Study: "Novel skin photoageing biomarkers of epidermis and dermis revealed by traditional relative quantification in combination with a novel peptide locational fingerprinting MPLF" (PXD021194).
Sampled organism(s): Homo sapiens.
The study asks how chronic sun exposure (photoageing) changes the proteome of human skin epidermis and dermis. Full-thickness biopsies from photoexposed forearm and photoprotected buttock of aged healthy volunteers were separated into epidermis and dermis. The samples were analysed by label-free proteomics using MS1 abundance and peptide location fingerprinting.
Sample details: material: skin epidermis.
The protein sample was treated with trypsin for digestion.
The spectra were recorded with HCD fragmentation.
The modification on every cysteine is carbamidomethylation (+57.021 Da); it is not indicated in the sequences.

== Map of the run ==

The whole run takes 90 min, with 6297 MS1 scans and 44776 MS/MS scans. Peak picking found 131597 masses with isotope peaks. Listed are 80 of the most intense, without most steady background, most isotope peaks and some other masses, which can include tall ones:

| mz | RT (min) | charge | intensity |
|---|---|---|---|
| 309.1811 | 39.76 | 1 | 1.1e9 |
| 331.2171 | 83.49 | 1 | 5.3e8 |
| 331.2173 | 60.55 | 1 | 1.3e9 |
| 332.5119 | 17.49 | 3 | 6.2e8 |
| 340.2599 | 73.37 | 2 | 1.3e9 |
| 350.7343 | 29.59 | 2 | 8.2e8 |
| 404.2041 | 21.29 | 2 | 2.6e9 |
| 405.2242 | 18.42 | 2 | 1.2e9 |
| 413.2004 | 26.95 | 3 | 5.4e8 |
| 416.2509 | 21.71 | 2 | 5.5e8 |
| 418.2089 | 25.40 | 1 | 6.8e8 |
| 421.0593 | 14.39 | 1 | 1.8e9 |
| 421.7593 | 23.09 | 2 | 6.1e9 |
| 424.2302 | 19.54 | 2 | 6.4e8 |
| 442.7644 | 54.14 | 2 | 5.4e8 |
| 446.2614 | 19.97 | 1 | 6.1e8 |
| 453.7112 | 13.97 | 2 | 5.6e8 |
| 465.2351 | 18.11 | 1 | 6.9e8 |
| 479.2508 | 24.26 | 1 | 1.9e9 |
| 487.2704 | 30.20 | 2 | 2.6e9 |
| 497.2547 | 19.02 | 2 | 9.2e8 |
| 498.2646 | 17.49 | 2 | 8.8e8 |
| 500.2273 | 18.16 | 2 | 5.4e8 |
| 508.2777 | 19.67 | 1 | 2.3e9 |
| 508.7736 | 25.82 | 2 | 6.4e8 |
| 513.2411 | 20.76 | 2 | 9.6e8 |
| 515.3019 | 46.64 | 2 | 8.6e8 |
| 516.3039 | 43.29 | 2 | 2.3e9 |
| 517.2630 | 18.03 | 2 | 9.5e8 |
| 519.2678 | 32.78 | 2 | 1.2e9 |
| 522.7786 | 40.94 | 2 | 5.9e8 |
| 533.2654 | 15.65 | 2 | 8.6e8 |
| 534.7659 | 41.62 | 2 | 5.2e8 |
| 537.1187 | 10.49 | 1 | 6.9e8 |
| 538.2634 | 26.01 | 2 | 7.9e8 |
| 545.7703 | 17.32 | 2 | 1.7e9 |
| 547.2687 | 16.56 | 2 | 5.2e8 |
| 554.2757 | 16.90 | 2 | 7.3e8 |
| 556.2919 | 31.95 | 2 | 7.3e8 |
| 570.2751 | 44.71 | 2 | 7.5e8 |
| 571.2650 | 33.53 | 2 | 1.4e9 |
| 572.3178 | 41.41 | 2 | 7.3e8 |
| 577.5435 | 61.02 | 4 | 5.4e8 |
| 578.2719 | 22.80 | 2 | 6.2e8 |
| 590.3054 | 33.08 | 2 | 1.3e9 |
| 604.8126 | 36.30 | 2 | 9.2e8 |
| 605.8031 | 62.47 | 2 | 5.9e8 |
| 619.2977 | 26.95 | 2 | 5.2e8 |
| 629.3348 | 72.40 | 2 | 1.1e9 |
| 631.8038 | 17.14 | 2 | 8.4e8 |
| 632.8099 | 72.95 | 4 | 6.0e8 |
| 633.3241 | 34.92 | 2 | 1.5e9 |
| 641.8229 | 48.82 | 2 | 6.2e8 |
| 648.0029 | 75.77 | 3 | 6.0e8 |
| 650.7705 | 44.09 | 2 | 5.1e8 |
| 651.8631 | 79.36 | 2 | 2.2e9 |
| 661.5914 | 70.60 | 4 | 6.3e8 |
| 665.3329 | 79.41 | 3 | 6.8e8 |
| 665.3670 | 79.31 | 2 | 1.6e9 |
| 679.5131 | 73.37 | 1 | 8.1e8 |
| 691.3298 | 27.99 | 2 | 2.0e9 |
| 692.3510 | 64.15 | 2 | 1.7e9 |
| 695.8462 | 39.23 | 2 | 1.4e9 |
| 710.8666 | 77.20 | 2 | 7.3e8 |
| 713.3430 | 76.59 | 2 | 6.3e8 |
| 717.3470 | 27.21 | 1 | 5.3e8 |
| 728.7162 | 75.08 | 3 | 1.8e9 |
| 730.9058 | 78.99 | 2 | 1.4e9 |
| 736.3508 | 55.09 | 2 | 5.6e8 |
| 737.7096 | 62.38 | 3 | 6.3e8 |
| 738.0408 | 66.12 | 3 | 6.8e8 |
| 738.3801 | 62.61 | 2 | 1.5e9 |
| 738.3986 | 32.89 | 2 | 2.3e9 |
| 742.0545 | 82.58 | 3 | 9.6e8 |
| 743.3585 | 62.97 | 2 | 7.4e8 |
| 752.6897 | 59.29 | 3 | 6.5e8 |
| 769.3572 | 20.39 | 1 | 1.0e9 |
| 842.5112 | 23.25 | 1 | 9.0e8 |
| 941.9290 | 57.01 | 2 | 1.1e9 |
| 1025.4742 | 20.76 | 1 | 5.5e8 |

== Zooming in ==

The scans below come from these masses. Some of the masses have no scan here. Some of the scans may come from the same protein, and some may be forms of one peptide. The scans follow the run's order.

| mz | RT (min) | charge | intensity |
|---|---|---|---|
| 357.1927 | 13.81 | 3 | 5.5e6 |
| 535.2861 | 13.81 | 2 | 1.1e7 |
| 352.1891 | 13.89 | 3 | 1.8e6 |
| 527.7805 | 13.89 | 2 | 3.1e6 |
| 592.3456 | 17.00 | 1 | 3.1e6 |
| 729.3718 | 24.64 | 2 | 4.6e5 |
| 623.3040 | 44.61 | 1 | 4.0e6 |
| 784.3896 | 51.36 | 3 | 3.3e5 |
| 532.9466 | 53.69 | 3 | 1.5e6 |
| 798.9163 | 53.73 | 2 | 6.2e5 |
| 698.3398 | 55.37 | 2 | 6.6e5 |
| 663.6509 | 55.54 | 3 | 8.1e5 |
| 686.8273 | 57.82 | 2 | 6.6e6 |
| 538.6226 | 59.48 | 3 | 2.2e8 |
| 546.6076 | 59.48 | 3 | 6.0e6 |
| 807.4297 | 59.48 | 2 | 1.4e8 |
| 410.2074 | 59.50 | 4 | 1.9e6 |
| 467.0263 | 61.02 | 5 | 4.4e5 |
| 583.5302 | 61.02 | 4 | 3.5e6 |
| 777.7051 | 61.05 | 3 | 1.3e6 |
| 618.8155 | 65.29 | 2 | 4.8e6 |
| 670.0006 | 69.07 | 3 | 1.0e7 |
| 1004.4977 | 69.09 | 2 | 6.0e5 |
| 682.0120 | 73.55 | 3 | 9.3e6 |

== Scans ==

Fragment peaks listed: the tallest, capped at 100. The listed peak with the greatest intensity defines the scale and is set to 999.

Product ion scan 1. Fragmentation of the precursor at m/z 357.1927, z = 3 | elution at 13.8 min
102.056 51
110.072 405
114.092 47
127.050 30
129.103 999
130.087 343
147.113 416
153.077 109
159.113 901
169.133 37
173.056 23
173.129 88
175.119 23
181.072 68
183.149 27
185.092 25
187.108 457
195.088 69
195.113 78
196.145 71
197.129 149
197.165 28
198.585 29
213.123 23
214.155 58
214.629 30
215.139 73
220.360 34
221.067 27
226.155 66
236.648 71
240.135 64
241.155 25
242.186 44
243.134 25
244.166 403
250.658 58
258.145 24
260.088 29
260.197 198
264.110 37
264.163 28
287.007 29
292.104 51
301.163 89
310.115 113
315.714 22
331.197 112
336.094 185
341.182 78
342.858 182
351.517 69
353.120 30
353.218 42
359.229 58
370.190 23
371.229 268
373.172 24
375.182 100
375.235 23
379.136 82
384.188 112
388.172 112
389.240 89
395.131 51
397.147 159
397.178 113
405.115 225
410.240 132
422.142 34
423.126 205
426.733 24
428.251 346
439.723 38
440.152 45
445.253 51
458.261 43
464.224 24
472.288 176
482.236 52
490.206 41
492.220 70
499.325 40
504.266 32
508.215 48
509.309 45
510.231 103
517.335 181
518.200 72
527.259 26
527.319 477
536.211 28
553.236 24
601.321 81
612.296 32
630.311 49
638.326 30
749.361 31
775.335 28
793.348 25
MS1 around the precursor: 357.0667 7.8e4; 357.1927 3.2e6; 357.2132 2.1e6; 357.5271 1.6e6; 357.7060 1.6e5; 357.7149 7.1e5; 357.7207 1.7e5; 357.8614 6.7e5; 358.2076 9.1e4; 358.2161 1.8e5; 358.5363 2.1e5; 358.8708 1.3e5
Match: (carb)-HGDSLKEIK
Conf.: probable
Peak identities: 102.06: immonium E | 110.07: immonium H | 129.10: y1-18 | 130.09: y1-17 | 147.11: y1 | 153.08: a1 | 181.07: b1 | 242.19: y2-18 | 250.66: y4-17^2+ | 260.09: internal GDS | 260.20: y2 | 315.71: y5^2+ | 351.52: parent-17^3+ | 353.12: b3 | 359.23: y6^2+ | 371.23: y3-18 | 373.17: internal GDSL | 389.24: y3 | 397.18: b7-17^2+ | 422.14: b4-18 | 440.15: b4 | 445.25: y8^2+ | 458.26: internal SLKE | 499.33: y4-18 | 517.34: y4 | 553.24: b5 | 793.35: b7-17

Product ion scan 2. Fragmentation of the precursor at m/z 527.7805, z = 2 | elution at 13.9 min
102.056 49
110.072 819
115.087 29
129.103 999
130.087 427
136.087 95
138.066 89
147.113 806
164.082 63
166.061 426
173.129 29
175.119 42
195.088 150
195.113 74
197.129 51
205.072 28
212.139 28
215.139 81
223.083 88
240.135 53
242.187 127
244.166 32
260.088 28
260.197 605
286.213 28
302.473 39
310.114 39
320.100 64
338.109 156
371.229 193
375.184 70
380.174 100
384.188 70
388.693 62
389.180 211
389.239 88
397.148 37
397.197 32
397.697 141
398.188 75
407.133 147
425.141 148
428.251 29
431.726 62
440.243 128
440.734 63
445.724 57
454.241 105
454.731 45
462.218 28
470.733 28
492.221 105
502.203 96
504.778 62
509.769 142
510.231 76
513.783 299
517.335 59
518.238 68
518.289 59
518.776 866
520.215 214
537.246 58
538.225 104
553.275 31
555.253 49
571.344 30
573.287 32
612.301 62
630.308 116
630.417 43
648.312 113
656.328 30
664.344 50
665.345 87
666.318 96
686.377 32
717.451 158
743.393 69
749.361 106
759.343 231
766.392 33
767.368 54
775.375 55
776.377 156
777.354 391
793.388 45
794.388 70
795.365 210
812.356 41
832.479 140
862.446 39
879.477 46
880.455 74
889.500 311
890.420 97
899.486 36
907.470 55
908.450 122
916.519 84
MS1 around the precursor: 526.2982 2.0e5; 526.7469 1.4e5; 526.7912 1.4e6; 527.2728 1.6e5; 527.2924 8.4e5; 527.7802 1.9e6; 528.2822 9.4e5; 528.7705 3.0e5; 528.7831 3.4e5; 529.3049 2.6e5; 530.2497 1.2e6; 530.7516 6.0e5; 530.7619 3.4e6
Against scan 1, the neutral mass is about 15.01 Da lighter. Recurring here: scan 1's y1, y2, y3 and y4. Shifted by that mass: scan 1's b1 to 166.06, b3 to 338.11, b4 to 425.14, b5 to 538.23.
Match: (fo)-HGDSLKEIK
Conf.: probable
Peak identities: 102.06: immonium E | 110.07: immonium H | 129.10: y1-18 | 130.09: y1-17 | 138.07: a1 | 147.11: y1 | 166.06: b1 | 195.09: a2 | 205.07: b2-18 | 223.08: b2 | 242.19: y2-18 | 260.09: internal GDS | 260.20: y2 | 310.11: a3 | 320.10: b3-18 | 338.11: b3 | 371.23: y3-18 | 389.18: b7-18^2+ | 389.24: y3 | 397.15: a4 | 398.19: b7^2+ | 407.13: b4-18 | 425.14: b4 | 445.72: b8-18^2+ | 454.73: b8^2+ | 510.23: a5 | 517.34: y4 | 518.78: parent-18^2+ | 520.22: b5-18 | 538.23: b5 | 630.42: y5 | 648.31: b6-18 | 666.32: b6 | 717.45: y6 | 767.37: a7 | 777.35: b7-18 | 795.37: b7 | 832.48: y7 | 880.46: a8 | 889.50: y8 | 908.45: b8

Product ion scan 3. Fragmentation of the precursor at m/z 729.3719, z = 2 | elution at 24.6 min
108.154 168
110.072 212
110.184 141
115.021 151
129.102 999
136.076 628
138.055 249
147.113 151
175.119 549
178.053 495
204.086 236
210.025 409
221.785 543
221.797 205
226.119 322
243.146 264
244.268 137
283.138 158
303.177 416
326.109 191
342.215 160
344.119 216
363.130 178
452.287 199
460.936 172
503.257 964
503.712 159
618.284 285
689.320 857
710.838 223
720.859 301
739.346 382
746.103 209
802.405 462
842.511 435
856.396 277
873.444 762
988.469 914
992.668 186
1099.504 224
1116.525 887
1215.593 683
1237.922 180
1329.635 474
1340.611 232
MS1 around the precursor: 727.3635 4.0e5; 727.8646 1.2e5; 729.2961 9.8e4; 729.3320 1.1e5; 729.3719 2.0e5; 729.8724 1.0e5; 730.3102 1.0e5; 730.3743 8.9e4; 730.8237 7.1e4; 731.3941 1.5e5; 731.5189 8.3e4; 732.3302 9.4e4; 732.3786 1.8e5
Match: KNVQDAIADAEQR
Conf.: secure
Peak identities: 175.12: y1 | 226.12: b2-17 | 243.15: b2 | 303.18: y2 | 342.22: b3 | 503.26: y4 | 618.28: y5 | 689.32: y6 | 720.86: parent-17^2+ | 802.41: y7 | 873.44: y8 | 988.47: y9 | 1099.50: y10-17 | 1116.53: y10 | 1215.59: y11 | 1329.64: y12

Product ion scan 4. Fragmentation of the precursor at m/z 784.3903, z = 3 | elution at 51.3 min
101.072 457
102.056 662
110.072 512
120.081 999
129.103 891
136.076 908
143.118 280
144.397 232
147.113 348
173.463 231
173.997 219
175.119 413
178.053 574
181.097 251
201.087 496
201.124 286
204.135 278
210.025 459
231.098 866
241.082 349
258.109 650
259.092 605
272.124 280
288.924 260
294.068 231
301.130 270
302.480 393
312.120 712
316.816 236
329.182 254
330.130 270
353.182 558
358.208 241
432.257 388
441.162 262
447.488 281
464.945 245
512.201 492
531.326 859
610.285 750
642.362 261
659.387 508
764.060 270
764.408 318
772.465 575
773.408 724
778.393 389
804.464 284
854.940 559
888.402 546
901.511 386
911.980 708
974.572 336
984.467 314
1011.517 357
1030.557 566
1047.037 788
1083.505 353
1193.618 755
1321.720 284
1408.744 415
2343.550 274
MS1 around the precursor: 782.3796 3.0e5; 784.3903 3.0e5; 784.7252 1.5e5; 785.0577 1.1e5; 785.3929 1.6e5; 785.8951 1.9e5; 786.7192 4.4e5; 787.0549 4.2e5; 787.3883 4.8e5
Match: EEAEALYHSKYEELQVTVGR
Conf.: secure
Peak identities: 101.07: immonium Q | 102.06: a1 | 110.07: immonium H | 136.08: immonium Y | 175.12: y1 | 201.09: internal EA | 201.12: internal VT | 231.10: a2 | 241.08: b2-18 | 259.09: b2 | 272.12: internal AEA | 301.13: internal YH | 312.12: b3-18 | 329.18: internal QVT | 330.13: b3 | 432.26: y4 | 441.16: b4-18 | 512.20: b5-18 | 531.33: y5 | 642.36: y6-17 | 659.39: y6 | 764.41: y13-18^2+ | 772.47: y7 | 773.41: y13^2+ | 778.39: parent-18^3+ | 854.94: y14^2+ | 901.51: y8 | 1011.52: y17^2+ | 1030.56: y9 | 1047.04: y18^2+ | 1193.62: y10 | 1321.72: y11 | 1408.74: y12

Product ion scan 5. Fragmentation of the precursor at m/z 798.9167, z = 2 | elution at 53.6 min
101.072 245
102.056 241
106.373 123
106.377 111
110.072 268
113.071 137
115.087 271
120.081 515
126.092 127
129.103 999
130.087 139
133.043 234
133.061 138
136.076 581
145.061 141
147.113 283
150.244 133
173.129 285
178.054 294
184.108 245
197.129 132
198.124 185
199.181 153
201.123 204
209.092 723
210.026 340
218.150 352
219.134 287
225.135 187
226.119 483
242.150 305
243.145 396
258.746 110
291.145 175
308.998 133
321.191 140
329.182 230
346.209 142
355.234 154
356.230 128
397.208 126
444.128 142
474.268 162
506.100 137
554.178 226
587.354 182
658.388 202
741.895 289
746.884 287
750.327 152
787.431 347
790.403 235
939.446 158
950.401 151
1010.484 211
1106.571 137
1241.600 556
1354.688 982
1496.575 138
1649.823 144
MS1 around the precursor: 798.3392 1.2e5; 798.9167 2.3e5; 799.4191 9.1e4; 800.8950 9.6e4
Match: NKLN(-nh3)DLEEALQQAK
Conf.: favoured
Peak identities: 101.07: immonium Q | 102.06: immonium E | 129.10: y1-18 | 130.09: y1-17 | 147.11: y1 | 201.12: y2-17 | 218.15: y2 | 225.14: b2-18 | 226.12: b2-17 | 243.15: b2 | 329.18: y3-17 | 346.21: y3 | 356.23: b3 | 474.27: y4 | 587.35: y5 | 658.39: y6 | 741.90: y13^2+ | 787.43: y7 | 790.40: parent-17^2+ | 939.45: b8 | 1010.48: b9 | 1241.60: y11 | 1354.69: y12

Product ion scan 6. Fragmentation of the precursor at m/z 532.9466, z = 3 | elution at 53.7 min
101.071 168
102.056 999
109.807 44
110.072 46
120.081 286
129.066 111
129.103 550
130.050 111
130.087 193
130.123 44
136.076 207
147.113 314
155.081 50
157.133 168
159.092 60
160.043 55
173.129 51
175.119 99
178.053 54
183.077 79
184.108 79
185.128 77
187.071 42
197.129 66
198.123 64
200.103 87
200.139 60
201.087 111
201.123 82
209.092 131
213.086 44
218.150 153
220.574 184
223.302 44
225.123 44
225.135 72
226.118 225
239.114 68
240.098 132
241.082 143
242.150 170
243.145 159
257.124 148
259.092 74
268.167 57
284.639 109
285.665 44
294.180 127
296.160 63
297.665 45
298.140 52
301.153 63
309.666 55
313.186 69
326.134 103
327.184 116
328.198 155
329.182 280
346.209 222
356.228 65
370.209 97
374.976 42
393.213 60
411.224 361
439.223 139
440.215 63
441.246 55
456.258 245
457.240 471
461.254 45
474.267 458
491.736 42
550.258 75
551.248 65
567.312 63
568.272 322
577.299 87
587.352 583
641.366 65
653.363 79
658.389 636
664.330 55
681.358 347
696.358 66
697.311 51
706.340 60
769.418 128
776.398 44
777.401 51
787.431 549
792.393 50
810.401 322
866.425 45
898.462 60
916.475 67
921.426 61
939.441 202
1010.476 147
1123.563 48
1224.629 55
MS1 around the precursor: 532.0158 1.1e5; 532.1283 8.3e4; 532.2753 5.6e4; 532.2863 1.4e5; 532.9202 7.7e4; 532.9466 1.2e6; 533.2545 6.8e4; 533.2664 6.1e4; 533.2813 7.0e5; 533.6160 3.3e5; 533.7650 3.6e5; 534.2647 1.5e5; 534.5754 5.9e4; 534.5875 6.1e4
Match: NKLN(-nh3)DLEEALQQAK
Conf.: favoured
Peak identities: 101.07: immonium Q | 102.06: immonium E | 129.10: y1-18 | 130.09: y1-17 | 147.11: y1 | 157.13: internal AL-28 | 183.08: internal EA-18 | 185.13: internal AL | 200.10: internal QA | 200.14: y2-18 | 201.09: internal EA | 201.12: y2-17 | 218.15: y2 | 225.14: b2-18 | 226.12: b2-17 | 241.08: internal EE-18 | 242.15: internal LQ | 243.15: b2 | 257.12: internal QQ | 259.09: internal EE | 284.64: b5^2+ | 285.67: y5-17^2+ | 294.18: y5^2+ | 313.19: internal ALQ | 326.13: internal LN(-nh3)D | 328.20: y3-18 | 329.18: y3-17 | 346.21: y3 | 356.23: b3 | 370.21: internal LQQ | 441.25: internal ALQQ | 456.26: y4-18 | 457.24: y4-17 | 474.27: y4 | 550.26: b5-18 | 551.25: b5-17 | 568.27: b5 | 587.35: y5 | 641.37: y6-17 | 653.36: a6 | 658.39: y6 | 664.33: b6-17 | 681.36: b6 | 769.42: y7-18 | 787.43: y7 | 792.39: b7-18 | 810.40: b7 | 898.46: y8-18 | 916.48: y8 | 921.43: b8-18 | 939.44: b8 | 1010.48: b9 | 1123.56: b10

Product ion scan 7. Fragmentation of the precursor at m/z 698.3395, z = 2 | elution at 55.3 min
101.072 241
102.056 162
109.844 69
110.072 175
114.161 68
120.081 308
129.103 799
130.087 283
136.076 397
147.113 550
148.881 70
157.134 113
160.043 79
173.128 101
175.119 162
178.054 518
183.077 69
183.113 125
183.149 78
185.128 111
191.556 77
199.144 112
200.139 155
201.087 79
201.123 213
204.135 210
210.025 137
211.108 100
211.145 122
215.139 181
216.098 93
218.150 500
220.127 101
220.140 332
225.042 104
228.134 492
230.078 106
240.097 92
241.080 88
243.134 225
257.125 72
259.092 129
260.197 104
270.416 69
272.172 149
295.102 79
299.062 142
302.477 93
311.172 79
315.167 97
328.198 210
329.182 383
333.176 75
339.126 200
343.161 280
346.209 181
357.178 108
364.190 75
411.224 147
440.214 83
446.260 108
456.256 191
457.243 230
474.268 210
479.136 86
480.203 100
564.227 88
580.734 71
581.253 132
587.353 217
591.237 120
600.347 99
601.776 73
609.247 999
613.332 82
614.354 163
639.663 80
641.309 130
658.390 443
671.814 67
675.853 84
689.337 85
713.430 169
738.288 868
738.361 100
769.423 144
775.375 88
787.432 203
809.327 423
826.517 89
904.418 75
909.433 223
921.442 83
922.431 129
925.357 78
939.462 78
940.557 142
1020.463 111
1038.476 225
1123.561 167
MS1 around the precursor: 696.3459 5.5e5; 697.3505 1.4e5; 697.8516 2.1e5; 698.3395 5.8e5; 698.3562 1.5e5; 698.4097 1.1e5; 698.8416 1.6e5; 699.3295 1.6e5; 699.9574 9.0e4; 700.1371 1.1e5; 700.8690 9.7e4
Match: LNDLEEALQQAK plus an aluminium ion in place of three protons (+23.958 Da), site not determined
Conf.: probable
Peak identities: 101.07: immonium Q | 102.06: immonium E | 129.10: y1-18 | 130.09: y1-17 | 147.11: y1 | 157.13: internal AL-28 | 183.08: internal EA-18 | 185.13: internal AL | 200.14: a2 | 201.09: internal EA | 201.12: y2-17 | 211.11: b2-17 | 218.15: y2 | 228.13: b2 | 230.08: internal ND | 257.13: internal QQ | 315.17: a3 | 328.20: y3-18 | 329.18: y3-17 | 343.16: b3 | 346.21: y3 | 456.26: y4-18 | 457.24: y4-17 | 474.27: y4 | 581.25: a5 | 587.35: y5 | 591.24: b5-18 | 609.25: b5 | 658.39: y6 | 689.34: parent-18^2+ | 738.29: b6 | 769.42: y7-18 | 787.43: y7 | 809.33: b7 | 922.43: y8-18

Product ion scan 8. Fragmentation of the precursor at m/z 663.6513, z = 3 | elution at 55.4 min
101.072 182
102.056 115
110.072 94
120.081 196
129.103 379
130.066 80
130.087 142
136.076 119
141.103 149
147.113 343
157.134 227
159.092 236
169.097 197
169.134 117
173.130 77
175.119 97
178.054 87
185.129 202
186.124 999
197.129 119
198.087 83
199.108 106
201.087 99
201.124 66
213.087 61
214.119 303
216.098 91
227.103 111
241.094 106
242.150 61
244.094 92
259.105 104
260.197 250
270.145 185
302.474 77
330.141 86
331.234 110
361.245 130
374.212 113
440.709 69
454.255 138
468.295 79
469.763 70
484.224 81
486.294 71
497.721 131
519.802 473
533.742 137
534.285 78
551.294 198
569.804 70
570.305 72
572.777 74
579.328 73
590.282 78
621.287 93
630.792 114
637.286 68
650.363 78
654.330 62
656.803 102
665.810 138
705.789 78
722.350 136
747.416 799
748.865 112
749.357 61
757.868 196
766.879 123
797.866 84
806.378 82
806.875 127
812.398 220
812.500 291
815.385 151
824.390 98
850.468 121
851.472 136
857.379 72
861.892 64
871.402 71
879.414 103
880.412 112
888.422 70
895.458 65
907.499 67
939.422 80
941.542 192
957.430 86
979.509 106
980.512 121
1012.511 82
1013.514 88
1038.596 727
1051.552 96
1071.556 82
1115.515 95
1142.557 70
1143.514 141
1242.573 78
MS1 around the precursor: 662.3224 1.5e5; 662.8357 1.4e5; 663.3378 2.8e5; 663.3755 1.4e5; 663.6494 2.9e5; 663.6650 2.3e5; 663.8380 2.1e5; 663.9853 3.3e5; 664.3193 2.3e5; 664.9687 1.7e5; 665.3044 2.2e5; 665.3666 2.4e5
Match: NVQDAIADAEQRGEHALK, carrying an aluminium ion in place of three protons (+23.958 Da) at an undetermined site
Conf.: probable
Peak identities: 101.07: immonium Q | 102.06: immonium E | 110.07: immonium H | 129.10: y1-18 | 130.09: y1-17 | 147.11: y1 | 186.12: a2 | 214.12: b2 | 260.20: y2 | 331.23: y3 | 468.30: y4 | 469.76: y8^2+ | 534.29: y9^2+ | 569.80: y10^2+ | 570.31: y10^2+ isotope | 579.33: y5-18 | 665.81: y12-18^2+ | 722.35: y13-18^2+ | 757.87: y14-18^2+ | 766.88: y14^2+ | 815.39: y15-18^2+ | 824.39: y15^2+ | 879.41: y16-18^2+ | 888.42: y16^2+

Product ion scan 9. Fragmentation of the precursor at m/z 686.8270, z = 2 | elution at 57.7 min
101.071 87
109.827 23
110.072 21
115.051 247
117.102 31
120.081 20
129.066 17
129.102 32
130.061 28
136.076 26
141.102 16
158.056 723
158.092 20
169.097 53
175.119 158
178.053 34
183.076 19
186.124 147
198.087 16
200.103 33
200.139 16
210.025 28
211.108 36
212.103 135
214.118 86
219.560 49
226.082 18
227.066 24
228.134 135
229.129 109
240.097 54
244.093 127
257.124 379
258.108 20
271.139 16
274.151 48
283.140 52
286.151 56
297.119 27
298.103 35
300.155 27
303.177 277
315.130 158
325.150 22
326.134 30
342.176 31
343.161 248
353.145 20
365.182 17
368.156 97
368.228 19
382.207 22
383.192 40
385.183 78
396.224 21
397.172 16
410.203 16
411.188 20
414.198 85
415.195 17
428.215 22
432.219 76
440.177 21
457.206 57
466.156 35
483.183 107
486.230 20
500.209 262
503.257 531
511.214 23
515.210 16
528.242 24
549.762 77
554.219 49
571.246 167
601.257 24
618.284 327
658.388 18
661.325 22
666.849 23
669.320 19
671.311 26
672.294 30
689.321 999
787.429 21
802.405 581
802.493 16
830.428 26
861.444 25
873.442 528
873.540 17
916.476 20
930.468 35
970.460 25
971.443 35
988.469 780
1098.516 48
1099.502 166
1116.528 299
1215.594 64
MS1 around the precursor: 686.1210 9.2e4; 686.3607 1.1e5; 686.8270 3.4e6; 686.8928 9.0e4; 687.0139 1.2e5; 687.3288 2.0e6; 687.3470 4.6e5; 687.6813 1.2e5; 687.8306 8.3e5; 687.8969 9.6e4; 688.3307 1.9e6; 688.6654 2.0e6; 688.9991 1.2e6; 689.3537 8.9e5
Compared with scan 3, this peptide measures about 85.09 Da lighter. Shared peaks include that scan's y4, y5, y6, y7, y8, y9, y10 and y11. Moved by the same mass: scan 3's b2 to 158.06 (b1 here), b3 to 257.12 (b2 here).
Match: (carb)-NVQDAIADAEQR
Conf.: probable
Peak identities: 101.07: immonium Q | 130.06: a1 | 158.06: b1 | 158.09: y1-17 | 175.12: y1 | 200.14: internal VQ-28 | 228.13: internal VQ | 229.13: a2 | 240.10: b2-17 | 244.09: internal QD | 257.12: b2 | 258.11: internal EQ | 286.15: y2-17 | 300.16: internal DAI | 303.18: y2 | 315.13: internal QDA | 343.16: internal VQD | 368.16: b3-17 | 385.18: b3 | 414.20: internal VQDA | 415.20: y3-17 | 428.22: y8-18^2+ | 432.22: y3 | 483.18: b4-17 | 486.23: y4-17 | 500.21: b4 | 503.26: y4 | 549.76: y10-18^2+ | 554.22: b5-17 | 571.25: b5 | 601.26: y5-17 | 618.28: y5 | 671.31: y6-18 | 672.29: y6-17 | 689.32: y6 | 802.41: y7 | 873.44: y8 | 970.46: y9-18 | 971.44: y9-17 | 988.47: y9 | 1098.52: y10-18 | 1099.50: y10-17 | 1116.53: y10 | 1215.59: y11

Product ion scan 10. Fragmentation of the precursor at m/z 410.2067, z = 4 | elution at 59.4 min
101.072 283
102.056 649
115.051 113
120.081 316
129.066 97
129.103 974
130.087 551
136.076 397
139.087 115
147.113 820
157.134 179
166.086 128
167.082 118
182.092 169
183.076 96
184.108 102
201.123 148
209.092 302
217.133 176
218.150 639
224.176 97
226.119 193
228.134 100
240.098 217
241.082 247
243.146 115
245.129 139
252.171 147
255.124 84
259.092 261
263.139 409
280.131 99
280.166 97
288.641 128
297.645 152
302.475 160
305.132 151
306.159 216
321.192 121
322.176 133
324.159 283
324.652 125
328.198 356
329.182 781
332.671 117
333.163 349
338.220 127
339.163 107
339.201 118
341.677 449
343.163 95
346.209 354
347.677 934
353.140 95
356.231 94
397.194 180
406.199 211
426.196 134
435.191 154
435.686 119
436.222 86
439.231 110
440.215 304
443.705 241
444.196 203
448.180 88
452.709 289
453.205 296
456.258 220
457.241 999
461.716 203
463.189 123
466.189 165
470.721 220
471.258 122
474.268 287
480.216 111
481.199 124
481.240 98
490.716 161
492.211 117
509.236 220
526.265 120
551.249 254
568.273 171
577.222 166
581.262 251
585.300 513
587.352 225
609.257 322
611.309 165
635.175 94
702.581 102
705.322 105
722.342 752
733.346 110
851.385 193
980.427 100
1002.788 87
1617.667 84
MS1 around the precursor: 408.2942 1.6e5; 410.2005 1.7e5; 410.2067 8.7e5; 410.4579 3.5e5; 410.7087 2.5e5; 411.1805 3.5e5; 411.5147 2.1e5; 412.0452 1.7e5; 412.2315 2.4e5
Against scan 7, the neutral mass is about 242.13 Da heavier. The peaks in common include scan 7's y1, y2, y3, y4 and y5. Moved by the same mass: scan 7's b5 to 851.39 (b7 here), b6 to 980.43 (b8 here).
Match: NKLNDLEEALQQAK plus an aluminium ion in place of three protons (+23.958 Da), site not determined
Conf.: probable
Peak identities: 101.07: immonium Q | 102.06: immonium E | 129.10: y1-18 | 130.09: y1-17 | 147.11: y1 | 201.12: y2-17 | 218.15: y2 | 226.12: b2-17 | 243.15: b2 | 305.13: b5^2+ | 328.20: y3-18 | 329.18: y3-17 | 338.22: b3-18 | 339.20: b3-17 | 346.21: y3 | 356.23: b3 | 426.20: b7^2+ | 456.26: y4-18 | 457.24: y4-17 | 474.27: y4 | 490.72: b8^2+ | 581.26: a5 | 587.35: y5 | 609.26: b5 | 705.32: b6-17 | 722.34: b6 | 851.39: b7 | 980.43: b8

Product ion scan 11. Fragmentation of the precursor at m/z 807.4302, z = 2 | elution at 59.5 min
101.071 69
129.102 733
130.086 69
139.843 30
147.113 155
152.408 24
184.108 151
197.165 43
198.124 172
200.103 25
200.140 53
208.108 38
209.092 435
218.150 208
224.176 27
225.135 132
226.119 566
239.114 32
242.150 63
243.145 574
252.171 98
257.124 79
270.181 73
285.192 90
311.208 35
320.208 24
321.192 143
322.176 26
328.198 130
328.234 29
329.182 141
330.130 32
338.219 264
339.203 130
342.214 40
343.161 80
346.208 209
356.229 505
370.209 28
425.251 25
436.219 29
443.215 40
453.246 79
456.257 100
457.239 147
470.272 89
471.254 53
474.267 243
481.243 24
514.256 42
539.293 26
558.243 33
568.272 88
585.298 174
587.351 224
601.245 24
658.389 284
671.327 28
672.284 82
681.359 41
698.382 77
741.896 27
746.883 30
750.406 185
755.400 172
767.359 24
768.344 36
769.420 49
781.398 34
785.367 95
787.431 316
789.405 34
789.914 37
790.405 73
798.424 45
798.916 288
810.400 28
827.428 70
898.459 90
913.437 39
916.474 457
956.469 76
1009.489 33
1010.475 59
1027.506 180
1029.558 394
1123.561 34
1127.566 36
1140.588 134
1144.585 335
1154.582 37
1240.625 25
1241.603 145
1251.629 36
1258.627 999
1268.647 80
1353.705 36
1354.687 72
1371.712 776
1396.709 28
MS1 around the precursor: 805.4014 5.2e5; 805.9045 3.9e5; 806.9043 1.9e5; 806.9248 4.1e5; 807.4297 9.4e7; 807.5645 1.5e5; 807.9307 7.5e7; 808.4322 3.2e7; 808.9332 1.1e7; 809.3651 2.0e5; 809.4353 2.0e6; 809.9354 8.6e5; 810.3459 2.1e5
Compared with scan 10, the neutral mass is about 23.95 Da lighter. Recurring here: that scan's b2, b3, y1, y2, y3, y4 and y5. Moved by the same mass: that scan's b5 to 585.30, b6 to 698.38, b7 to 827.43, b8 to 956.47.
Match: NKLNDLEEALQQAK
Conf.: secure
Peak identities: 101.07: immonium Q | 129.10: y1-18 | 130.09: y1-17 | 147.11: y1 | 200.10: internal QA | 200.14: y2-18 | 218.15: y2 | 225.14: b2-18 | 226.12: b2-17 | 242.15: internal LQ | 243.15: b2 | 257.12: internal QQ | 328.20: y3-18 | 328.23: a3 | 329.18: y3-17 | 330.13: internal EEA | 338.22: b3-18 | 339.20: b3-17 | 343.16: internal LND | 346.21: y3 | 356.23: b3 | 370.21: internal LQQ | 443.22: internal LEEA | 453.25: b4-17 | 456.26: y4-18 | 457.24: y4-17 | 470.27: b4 | 471.25: internal KLND | 474.27: y4 | 514.26: b9^2+ | 568.27: b5-17 | 585.30: b5 | 587.35: y5 | 658.39: y6 | 681.36: b6-17 | 698.38: b6 | 741.90: y13-17^2+ | 750.41: y13^2+ | 769.42: y7-18 | 787.43: y7 | 798.42: parent-18^2+ | 798.92: parent-17^2+ | 810.40: b7-17 | 827.43: b7 | 898.46: y8-18 | 916.47: y8 | 956.47: b8 | 1009.49: b9-18 | 1010.48: b9-17 | 1027.51: b9 | 1029.56: y9 | 1123.56: b10-17 | 1127.57: y10-17 | 1140.59: b10 | 1144.59: y10 | 1240.63: y11-18 | 1241.60: y11-17 | 1251.63: b11-17 | 1258.63: y11 | 1268.65: b11 | 1353.71: y12-18 | 1354.69: y12-17 | 1371.71: y12 | 1396.71: b12

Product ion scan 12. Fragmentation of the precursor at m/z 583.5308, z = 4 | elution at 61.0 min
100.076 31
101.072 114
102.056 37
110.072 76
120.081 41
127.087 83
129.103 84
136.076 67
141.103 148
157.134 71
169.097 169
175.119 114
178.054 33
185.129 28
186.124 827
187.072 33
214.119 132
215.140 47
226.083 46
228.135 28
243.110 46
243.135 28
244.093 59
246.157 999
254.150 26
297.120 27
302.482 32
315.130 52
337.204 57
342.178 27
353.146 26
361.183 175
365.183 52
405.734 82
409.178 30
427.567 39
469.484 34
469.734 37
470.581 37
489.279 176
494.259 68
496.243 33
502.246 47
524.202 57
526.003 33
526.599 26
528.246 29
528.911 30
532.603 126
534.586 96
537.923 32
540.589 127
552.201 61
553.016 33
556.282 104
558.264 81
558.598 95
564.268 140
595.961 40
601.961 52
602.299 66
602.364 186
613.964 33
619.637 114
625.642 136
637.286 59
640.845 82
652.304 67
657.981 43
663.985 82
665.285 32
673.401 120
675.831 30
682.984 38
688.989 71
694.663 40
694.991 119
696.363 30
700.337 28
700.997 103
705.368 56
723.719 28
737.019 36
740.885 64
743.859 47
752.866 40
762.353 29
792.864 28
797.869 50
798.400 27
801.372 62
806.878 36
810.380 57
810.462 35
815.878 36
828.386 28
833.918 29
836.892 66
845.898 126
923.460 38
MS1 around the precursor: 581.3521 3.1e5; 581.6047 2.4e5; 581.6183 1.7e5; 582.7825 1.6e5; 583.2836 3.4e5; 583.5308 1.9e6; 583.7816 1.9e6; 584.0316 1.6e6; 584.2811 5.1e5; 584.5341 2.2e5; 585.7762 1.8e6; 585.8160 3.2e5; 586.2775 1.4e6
Match: not identified

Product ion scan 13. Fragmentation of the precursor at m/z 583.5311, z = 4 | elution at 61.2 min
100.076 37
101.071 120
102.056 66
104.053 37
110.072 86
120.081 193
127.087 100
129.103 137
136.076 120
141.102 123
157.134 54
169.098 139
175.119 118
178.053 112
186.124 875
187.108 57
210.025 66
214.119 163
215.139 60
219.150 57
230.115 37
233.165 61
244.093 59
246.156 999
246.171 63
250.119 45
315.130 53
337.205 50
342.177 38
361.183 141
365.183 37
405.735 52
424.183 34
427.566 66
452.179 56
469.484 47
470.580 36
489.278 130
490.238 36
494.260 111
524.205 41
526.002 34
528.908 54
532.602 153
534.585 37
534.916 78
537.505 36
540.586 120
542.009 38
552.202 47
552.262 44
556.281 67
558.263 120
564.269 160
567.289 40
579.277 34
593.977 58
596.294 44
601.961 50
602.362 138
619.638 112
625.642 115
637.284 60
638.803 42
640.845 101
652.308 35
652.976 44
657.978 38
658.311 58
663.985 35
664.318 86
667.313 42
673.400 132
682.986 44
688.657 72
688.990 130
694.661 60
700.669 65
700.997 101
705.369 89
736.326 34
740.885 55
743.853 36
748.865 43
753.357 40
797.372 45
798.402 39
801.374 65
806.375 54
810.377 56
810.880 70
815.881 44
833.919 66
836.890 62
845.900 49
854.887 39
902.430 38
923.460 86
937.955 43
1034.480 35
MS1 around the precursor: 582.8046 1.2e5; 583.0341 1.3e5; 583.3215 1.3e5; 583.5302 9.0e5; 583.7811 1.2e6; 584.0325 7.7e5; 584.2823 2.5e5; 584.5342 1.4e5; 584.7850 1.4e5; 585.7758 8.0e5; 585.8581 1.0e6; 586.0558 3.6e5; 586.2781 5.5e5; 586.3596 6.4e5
Relative to scan 8, the neutral mass is about 342.16 Da heavier. Recurring here: scan 8's b2. Moved by the same mass, divided by the ion's charge: that scan's y1 to 489.28 (y4 here), y2 to 602.36 (y5 here), y3 to 673.40 (y6 here), y8^2+ to 640.85 (y11^2+ here), y9^2+ to 705.37 (y12^2+ here).
Match: NVQDAIADAEQRGEHALKDAR with an aluminium ion in place of three protons (+23.958 Da) (unlocalised)
Conf.: probable
Peak identities: 101.07: immonium Q | 102.06: immonium E | 110.07: immonium H | 175.12: y1 | 186.12: a2 | 214.12: b2 | 244.09: internal QD | 246.16: y2 | 315.13: internal QDA | 337.21: y6^2+ | 342.18: b3 | 361.18: y3 | 405.74: y7^2+ | 427.57: y11^3+ | 470.58: y12^3+ | 489.28: y4 | 494.26: y13^3+ | 540.59: y14^3+ | 564.27: y15^3+ | 579.28: parent-17^4+ | 601.96: y16^3+ | 602.36: y5 | 625.64: y17^3+ | 640.85: y11^2+ | 663.99: y18^3+ | 673.40: y6 | 705.37: y12^2+ | 740.89: y13^2+ | 801.37: y14-18^2+ | 810.38: y14^2+ | 810.88: y14^2+ isotope | 836.89: y15-18^2+ | 845.90: y15^2+ | 902.43: y16^2+ | 937.96: y17^2+ | 1034.48: b19-18^2+

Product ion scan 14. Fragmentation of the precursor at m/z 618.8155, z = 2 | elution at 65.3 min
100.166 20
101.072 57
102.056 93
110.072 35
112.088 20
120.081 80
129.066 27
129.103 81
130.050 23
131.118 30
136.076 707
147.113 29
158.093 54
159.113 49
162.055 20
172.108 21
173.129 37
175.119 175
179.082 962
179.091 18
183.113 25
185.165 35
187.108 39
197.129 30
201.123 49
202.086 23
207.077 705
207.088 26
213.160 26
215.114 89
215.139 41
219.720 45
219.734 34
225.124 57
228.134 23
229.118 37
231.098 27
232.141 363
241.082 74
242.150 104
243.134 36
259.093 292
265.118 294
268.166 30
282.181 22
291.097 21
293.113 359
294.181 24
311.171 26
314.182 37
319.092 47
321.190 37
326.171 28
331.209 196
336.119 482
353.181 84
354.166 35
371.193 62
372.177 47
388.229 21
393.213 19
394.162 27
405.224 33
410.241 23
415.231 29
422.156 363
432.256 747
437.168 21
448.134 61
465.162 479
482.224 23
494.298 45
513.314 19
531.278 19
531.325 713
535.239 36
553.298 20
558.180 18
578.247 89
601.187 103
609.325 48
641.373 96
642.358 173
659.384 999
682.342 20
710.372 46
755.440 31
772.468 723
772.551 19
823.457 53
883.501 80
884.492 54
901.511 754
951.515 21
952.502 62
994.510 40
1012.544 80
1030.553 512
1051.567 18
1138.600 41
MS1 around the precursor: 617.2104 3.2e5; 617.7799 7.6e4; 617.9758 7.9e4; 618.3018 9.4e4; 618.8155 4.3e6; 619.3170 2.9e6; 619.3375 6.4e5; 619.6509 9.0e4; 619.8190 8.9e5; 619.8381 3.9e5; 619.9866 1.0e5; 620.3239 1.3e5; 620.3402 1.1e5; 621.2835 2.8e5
Compared with scan 4, the neutral mass is about 1114.53 Da lighter. The peaks in common include scan 4's y1, y4, y5, y6, y7, y8 and y9.
Match: (carb)-YEELQVTVGR
Conf.: probable
Peak identities: 101.07: immonium Q | 102.06: immonium E | 112.09: immonium R-17 | 136.08: immonium Y | 158.09: y1-17 | 173.13: internal VT-28 | 175.12: y1 | 179.08: a1 | 183.11: internal VT-18 | 201.12: internal VT | 207.08: b1 | 215.11: y2-17 | 215.14: internal EL-28 | 225.12: internal EL-18 | 228.13: internal QV | 231.10: internal EE-28 | 232.14: y2 | 241.08: internal EE-18 | 242.15: internal LQ | 243.13: internal EL | 259.09: internal EE | 314.18: y3-17 | 321.19: y6-18^2+ | 331.21: y3 | 336.12: b2 | 353.18: internal ELQ-18 | 354.17: internal EEL-18 | 371.19: internal ELQ | 372.18: internal EEL | 415.23: y4-17 | 432.26: y4 | 437.17: a3 | 465.16: b3 | 513.31: y5-18 | 531.33: y5 | 578.25: b4 | 641.37: y6-18 | 642.36: y6-17 | 659.38: y6 | 755.44: y7-17 | 772.47: y7 | 883.50: y8-18 | 884.49: y8-17 | 901.51: y8 | 1012.54: y9-18 | 1030.55: y9

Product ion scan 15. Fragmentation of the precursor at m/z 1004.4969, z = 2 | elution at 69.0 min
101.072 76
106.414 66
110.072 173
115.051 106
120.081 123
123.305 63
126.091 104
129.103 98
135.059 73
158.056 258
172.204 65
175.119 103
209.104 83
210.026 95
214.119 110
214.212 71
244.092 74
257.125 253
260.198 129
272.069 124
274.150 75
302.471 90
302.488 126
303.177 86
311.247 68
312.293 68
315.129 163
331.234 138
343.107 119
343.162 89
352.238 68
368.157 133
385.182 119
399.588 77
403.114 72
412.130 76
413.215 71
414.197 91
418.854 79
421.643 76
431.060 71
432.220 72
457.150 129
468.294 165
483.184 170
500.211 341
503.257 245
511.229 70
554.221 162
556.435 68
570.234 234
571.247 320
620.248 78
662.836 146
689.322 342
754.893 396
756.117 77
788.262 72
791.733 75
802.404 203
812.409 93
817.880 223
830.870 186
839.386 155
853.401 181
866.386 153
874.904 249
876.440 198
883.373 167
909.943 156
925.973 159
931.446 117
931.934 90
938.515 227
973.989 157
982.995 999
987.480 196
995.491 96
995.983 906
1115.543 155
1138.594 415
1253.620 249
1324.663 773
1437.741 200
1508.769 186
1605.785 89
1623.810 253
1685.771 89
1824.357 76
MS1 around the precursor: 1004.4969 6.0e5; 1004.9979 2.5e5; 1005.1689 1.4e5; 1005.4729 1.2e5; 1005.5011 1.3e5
Relative to scan 9, this peptide measures about 635.34 Da heavier. The peaks in common include that scan's b1, b2, b3, b4 and b5. Shifted by that mass: scan 9's y2 to 938.52 (y8 here), y4 to 1138.59 (y10 here), y5 to 1253.62 (y11 here), y6 to 1324.66 (y12 here), y7 to 1437.74 (y13 here).
Match: (carb)-NVQDAIADAEQRGEHALK
Conf.: favoured
Peak identities: 101.07: immonium Q | 110.07: immonium H | 129.10: y1-18 | 158.06: b1 | 209.10: internal HA | 244.09: internal QD | 257.13: b2 | 260.20: y2 | 315.13: internal QDA | 331.23: y3 | 343.16: internal VQD | 368.16: b3-17 | 385.18: b3 | 414.20: internal VQDA | 468.29: y4 | 483.18: b4-17 | 500.21: b4 | 554.22: b5-17 | 571.25: b5 | 662.84: y12^2+ | 754.89: y14^2+ | 812.41: y15^2+ | 830.87: b15-17^2+ | 839.39: b15^2+ | 866.39: b16-17^2+ | 874.90: b16^2+ | 876.44: y16^2+ | 925.97: y17^2+ | 931.45: b17^2+ | 938.52: y8 | 995.49: parent-18^2+ | 995.98: parent-17^2+ | 1138.59: y10 | 1253.62: y11 | 1324.66: y12 | 1437.74: y13 | 1508.77: y14 | 1605.79: y15-18 | 1623.81: y15

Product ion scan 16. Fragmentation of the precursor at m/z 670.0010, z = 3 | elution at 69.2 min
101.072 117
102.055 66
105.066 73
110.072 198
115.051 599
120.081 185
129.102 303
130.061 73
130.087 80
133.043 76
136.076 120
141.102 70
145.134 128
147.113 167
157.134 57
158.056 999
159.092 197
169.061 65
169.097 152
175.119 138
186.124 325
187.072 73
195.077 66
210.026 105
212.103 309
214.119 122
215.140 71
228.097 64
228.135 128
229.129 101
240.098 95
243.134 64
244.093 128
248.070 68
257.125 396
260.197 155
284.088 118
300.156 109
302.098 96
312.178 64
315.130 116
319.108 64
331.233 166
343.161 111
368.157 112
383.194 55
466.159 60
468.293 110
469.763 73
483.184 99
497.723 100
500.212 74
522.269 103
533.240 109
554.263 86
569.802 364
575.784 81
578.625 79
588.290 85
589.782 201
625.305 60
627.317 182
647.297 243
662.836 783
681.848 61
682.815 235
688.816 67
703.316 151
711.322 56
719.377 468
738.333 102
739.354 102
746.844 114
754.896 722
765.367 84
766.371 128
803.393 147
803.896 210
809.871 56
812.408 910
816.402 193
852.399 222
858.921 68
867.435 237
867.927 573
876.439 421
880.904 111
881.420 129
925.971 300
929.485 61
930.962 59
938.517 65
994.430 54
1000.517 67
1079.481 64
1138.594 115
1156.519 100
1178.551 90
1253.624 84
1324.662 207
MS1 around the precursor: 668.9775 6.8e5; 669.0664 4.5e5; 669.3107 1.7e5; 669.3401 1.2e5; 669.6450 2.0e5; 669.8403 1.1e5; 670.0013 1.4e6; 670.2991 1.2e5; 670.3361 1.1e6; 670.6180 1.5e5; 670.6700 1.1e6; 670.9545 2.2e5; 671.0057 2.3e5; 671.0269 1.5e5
Compared with scan 9, this peptide measures about 635.34 Da heavier. Recurring here: that scan's b1, b2 and b4. Shifted by that mass: scan 9's y2 to 938.52 (y8 here), y4 to 1138.59 (y10 here), y5 to 1253.62 (y11 here), y6 to 1324.66 (y12 here).
Match: (carb)-NVQDAIADAEQRGEHALK
Conf.: favoured
Peak identities: 101.07: immonium Q | 102.06: immonium E | 110.07: immonium H | 129.10: y1-18 | 130.06: a1 | 130.09: y1-17 | 147.11: y1 | 158.06: b1 | 187.07: internal DA | 228.14: internal VQ | 229.13: a2 | 240.10: b2-17 | 244.09: internal QD | 257.13: b2 | 260.20: y2 | 300.16: internal DAI | 315.13: internal QDA | 331.23: y3 | 343.16: internal VQD | 368.16: b3-17 | 468.29: y4 | 469.76: y8^2+ | 483.18: b4-17 | 500.21: b4 | 569.80: y10^2+ | 627.32: y11^2+ | 662.84: y12^2+ | 719.38: y13^2+ | 754.90: y14^2+ | 803.90: y15-17^2+ | 812.41: y15^2+ | 867.44: y16-18^2+ | 867.93: y16-17^2+ | 876.44: y16^2+ | 925.97: y17^2+ | 938.52: y8 | 1138.59: y10 | 1253.62: y11 | 1324.66: y12

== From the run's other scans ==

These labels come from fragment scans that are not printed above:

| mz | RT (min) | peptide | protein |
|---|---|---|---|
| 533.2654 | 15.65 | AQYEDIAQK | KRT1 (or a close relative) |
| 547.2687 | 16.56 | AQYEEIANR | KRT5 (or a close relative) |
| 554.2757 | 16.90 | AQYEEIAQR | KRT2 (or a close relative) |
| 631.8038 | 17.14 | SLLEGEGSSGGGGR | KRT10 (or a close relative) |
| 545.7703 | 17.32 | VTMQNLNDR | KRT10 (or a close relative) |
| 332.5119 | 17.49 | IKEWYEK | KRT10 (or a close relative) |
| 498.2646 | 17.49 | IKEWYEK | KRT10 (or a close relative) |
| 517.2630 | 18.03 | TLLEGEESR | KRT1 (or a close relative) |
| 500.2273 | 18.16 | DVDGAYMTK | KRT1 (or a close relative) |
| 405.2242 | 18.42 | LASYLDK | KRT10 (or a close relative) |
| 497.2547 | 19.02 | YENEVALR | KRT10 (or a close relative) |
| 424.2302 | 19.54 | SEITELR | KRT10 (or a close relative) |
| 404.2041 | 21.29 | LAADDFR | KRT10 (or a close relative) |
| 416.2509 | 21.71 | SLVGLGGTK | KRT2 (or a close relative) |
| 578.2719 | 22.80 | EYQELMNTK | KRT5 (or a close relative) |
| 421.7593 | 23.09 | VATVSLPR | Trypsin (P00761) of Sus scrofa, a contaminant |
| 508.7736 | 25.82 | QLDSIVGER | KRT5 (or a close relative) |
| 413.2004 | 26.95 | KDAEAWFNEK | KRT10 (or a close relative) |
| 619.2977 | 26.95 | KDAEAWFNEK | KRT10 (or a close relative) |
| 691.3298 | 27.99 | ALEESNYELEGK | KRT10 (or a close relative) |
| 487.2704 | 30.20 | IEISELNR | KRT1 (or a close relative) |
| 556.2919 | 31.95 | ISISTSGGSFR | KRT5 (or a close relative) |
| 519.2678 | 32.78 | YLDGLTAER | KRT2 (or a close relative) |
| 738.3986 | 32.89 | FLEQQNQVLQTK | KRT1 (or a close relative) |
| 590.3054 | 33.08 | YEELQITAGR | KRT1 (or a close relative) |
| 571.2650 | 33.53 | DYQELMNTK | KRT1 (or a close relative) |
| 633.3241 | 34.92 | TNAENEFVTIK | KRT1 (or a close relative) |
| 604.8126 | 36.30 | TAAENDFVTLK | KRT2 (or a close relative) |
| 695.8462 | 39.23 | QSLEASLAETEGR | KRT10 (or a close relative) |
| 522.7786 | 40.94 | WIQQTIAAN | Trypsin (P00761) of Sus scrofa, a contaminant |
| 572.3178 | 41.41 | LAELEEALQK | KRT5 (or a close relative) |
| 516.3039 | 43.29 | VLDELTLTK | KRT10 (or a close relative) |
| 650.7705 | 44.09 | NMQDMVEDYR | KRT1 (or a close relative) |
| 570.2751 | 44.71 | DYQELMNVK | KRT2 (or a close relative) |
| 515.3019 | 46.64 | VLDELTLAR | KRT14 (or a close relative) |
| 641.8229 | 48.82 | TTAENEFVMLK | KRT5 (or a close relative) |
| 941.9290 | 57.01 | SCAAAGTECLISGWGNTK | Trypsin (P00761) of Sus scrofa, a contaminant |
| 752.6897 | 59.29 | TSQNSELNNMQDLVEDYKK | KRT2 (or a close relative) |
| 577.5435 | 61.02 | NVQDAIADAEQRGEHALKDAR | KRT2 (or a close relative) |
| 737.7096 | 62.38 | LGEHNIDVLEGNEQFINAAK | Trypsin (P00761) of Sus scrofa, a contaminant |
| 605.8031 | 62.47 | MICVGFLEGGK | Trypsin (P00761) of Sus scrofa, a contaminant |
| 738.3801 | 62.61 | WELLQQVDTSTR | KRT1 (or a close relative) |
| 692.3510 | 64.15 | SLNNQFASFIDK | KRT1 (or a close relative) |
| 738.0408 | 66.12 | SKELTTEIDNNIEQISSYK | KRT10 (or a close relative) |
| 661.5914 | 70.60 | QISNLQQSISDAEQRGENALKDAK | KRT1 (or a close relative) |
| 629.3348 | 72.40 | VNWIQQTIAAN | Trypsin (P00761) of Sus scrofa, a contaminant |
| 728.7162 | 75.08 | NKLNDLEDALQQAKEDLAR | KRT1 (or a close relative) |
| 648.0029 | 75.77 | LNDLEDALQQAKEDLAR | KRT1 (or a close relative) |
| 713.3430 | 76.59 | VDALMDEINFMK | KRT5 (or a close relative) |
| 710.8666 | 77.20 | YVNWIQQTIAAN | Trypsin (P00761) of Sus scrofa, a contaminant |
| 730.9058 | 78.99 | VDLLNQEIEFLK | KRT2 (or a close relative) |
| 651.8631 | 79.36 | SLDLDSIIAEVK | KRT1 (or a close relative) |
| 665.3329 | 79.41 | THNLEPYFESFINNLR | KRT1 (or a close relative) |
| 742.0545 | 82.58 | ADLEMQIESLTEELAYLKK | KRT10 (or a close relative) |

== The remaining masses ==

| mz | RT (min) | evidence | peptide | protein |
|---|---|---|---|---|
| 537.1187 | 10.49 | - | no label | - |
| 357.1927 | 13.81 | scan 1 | (carb)-HGDSLKEIK | KRT2 (or a close relative) |
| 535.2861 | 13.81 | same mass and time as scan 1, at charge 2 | (carb)-HGDSLKEIK | KRT2 (or a close relative) |
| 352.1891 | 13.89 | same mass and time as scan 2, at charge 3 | (fo)-HGDSLKEIK | KRT2 (or a close relative) |
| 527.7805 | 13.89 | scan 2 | (fo)-HGDSLKEIK | KRT2 (or a close relative) |
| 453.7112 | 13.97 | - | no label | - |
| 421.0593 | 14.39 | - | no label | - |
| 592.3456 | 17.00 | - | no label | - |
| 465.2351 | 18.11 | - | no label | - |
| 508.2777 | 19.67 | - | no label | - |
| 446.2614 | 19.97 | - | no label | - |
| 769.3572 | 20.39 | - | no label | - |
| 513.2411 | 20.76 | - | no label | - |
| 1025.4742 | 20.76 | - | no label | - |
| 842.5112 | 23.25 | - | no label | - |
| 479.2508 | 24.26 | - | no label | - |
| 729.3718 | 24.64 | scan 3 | KNVQDAIADAEQR | KRT2 (or a close relative) |
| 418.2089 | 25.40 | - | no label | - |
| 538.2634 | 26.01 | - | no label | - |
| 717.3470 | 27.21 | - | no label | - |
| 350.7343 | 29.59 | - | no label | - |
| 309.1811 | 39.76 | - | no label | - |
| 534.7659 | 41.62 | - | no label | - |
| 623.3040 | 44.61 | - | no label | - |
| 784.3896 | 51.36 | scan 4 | EEAEALYHSKYEELQVTVGR | KRT2 (or a close relative) |
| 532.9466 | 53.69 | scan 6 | NKLN(-nh3)DLEEALQQAK (uncertain) | KRT2 (or a close relative), if the peptide is right |
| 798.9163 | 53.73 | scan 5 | NKLN(-nh3)DLEEALQQAK (uncertain) | KRT2 (or a close relative), if the peptide is right |
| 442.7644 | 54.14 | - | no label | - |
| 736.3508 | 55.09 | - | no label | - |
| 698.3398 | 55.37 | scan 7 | LNDLEEALQQAK with an aluminium ion in place of three protons (+23.958 Da); the site is not settled | KRT2 (or a close relative) |
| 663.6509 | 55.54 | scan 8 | NVQDAIADAEQRGEHALK, carrying an aluminium ion in place of three protons (+23.958 Da) at an undetermined site | KRT2 (or a close relative) |
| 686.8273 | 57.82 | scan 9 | (carb)-NVQDAIADAEQR | KRT2 (or a close relative) |
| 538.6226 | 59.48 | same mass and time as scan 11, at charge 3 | NKLNDLEEALQQAK | KRT2 (or a close relative) |
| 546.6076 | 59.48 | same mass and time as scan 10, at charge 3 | NKLNDLEEALQQAK plus an aluminium ion in place of three protons (+23.958 Da), site not determined | KRT2 (or a close relative) |
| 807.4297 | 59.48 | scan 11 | NKLNDLEEALQQAK | KRT2 (or a close relative) |
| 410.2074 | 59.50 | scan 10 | NKLNDLEEALQQAK + an aluminium ion in place of three protons (+23.958 Da) (site open) | KRT2 (or a close relative) |
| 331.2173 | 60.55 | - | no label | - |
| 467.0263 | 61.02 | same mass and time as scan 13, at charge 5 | NVQDAIADAEQRGEHALKDAR with an aluminium ion in place of three protons (+23.958 Da) (unlocalised) | KRT2 (or a close relative) |
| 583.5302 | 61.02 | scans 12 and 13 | NVQDAIADAEQRGEHALKDAR with an aluminium ion in place of three protons (+23.958 Da) (unlocalised) | KRT2 (or a close relative) |
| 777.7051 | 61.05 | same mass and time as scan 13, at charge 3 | NVQDAIADAEQRGEHALKDAR plus an aluminium ion in place of three protons (+23.958 Da), site not determined | KRT2 (or a close relative) |
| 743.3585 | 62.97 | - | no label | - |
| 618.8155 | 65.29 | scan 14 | (carb)-YEELQVTVGR | KRT2 (or a close relative) |
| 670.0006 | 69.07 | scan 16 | (carb)-NVQDAIADAEQRGEHALK (uncertain) | KRT2 (or a close relative), if the peptide is right |
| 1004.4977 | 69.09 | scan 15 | (carb)-NVQDAIADAEQRGEHALK (uncertain) | KRT2 (or a close relative), if the peptide is right |
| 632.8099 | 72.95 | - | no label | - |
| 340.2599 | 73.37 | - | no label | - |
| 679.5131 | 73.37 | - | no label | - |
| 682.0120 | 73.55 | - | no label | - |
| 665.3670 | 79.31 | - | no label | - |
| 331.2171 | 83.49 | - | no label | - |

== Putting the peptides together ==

- Scans 1, 2, 3, 4, 7, 8, 9, 10, 11, 13 and 14: 9 peptides of Keratin, type II cytoskeletal 2 epidermal (KRT2, P35908). These scans cover residues 365-393 and 418-453 of its 639 residues. Scans 5, 6, 15 and 16 may belong here too.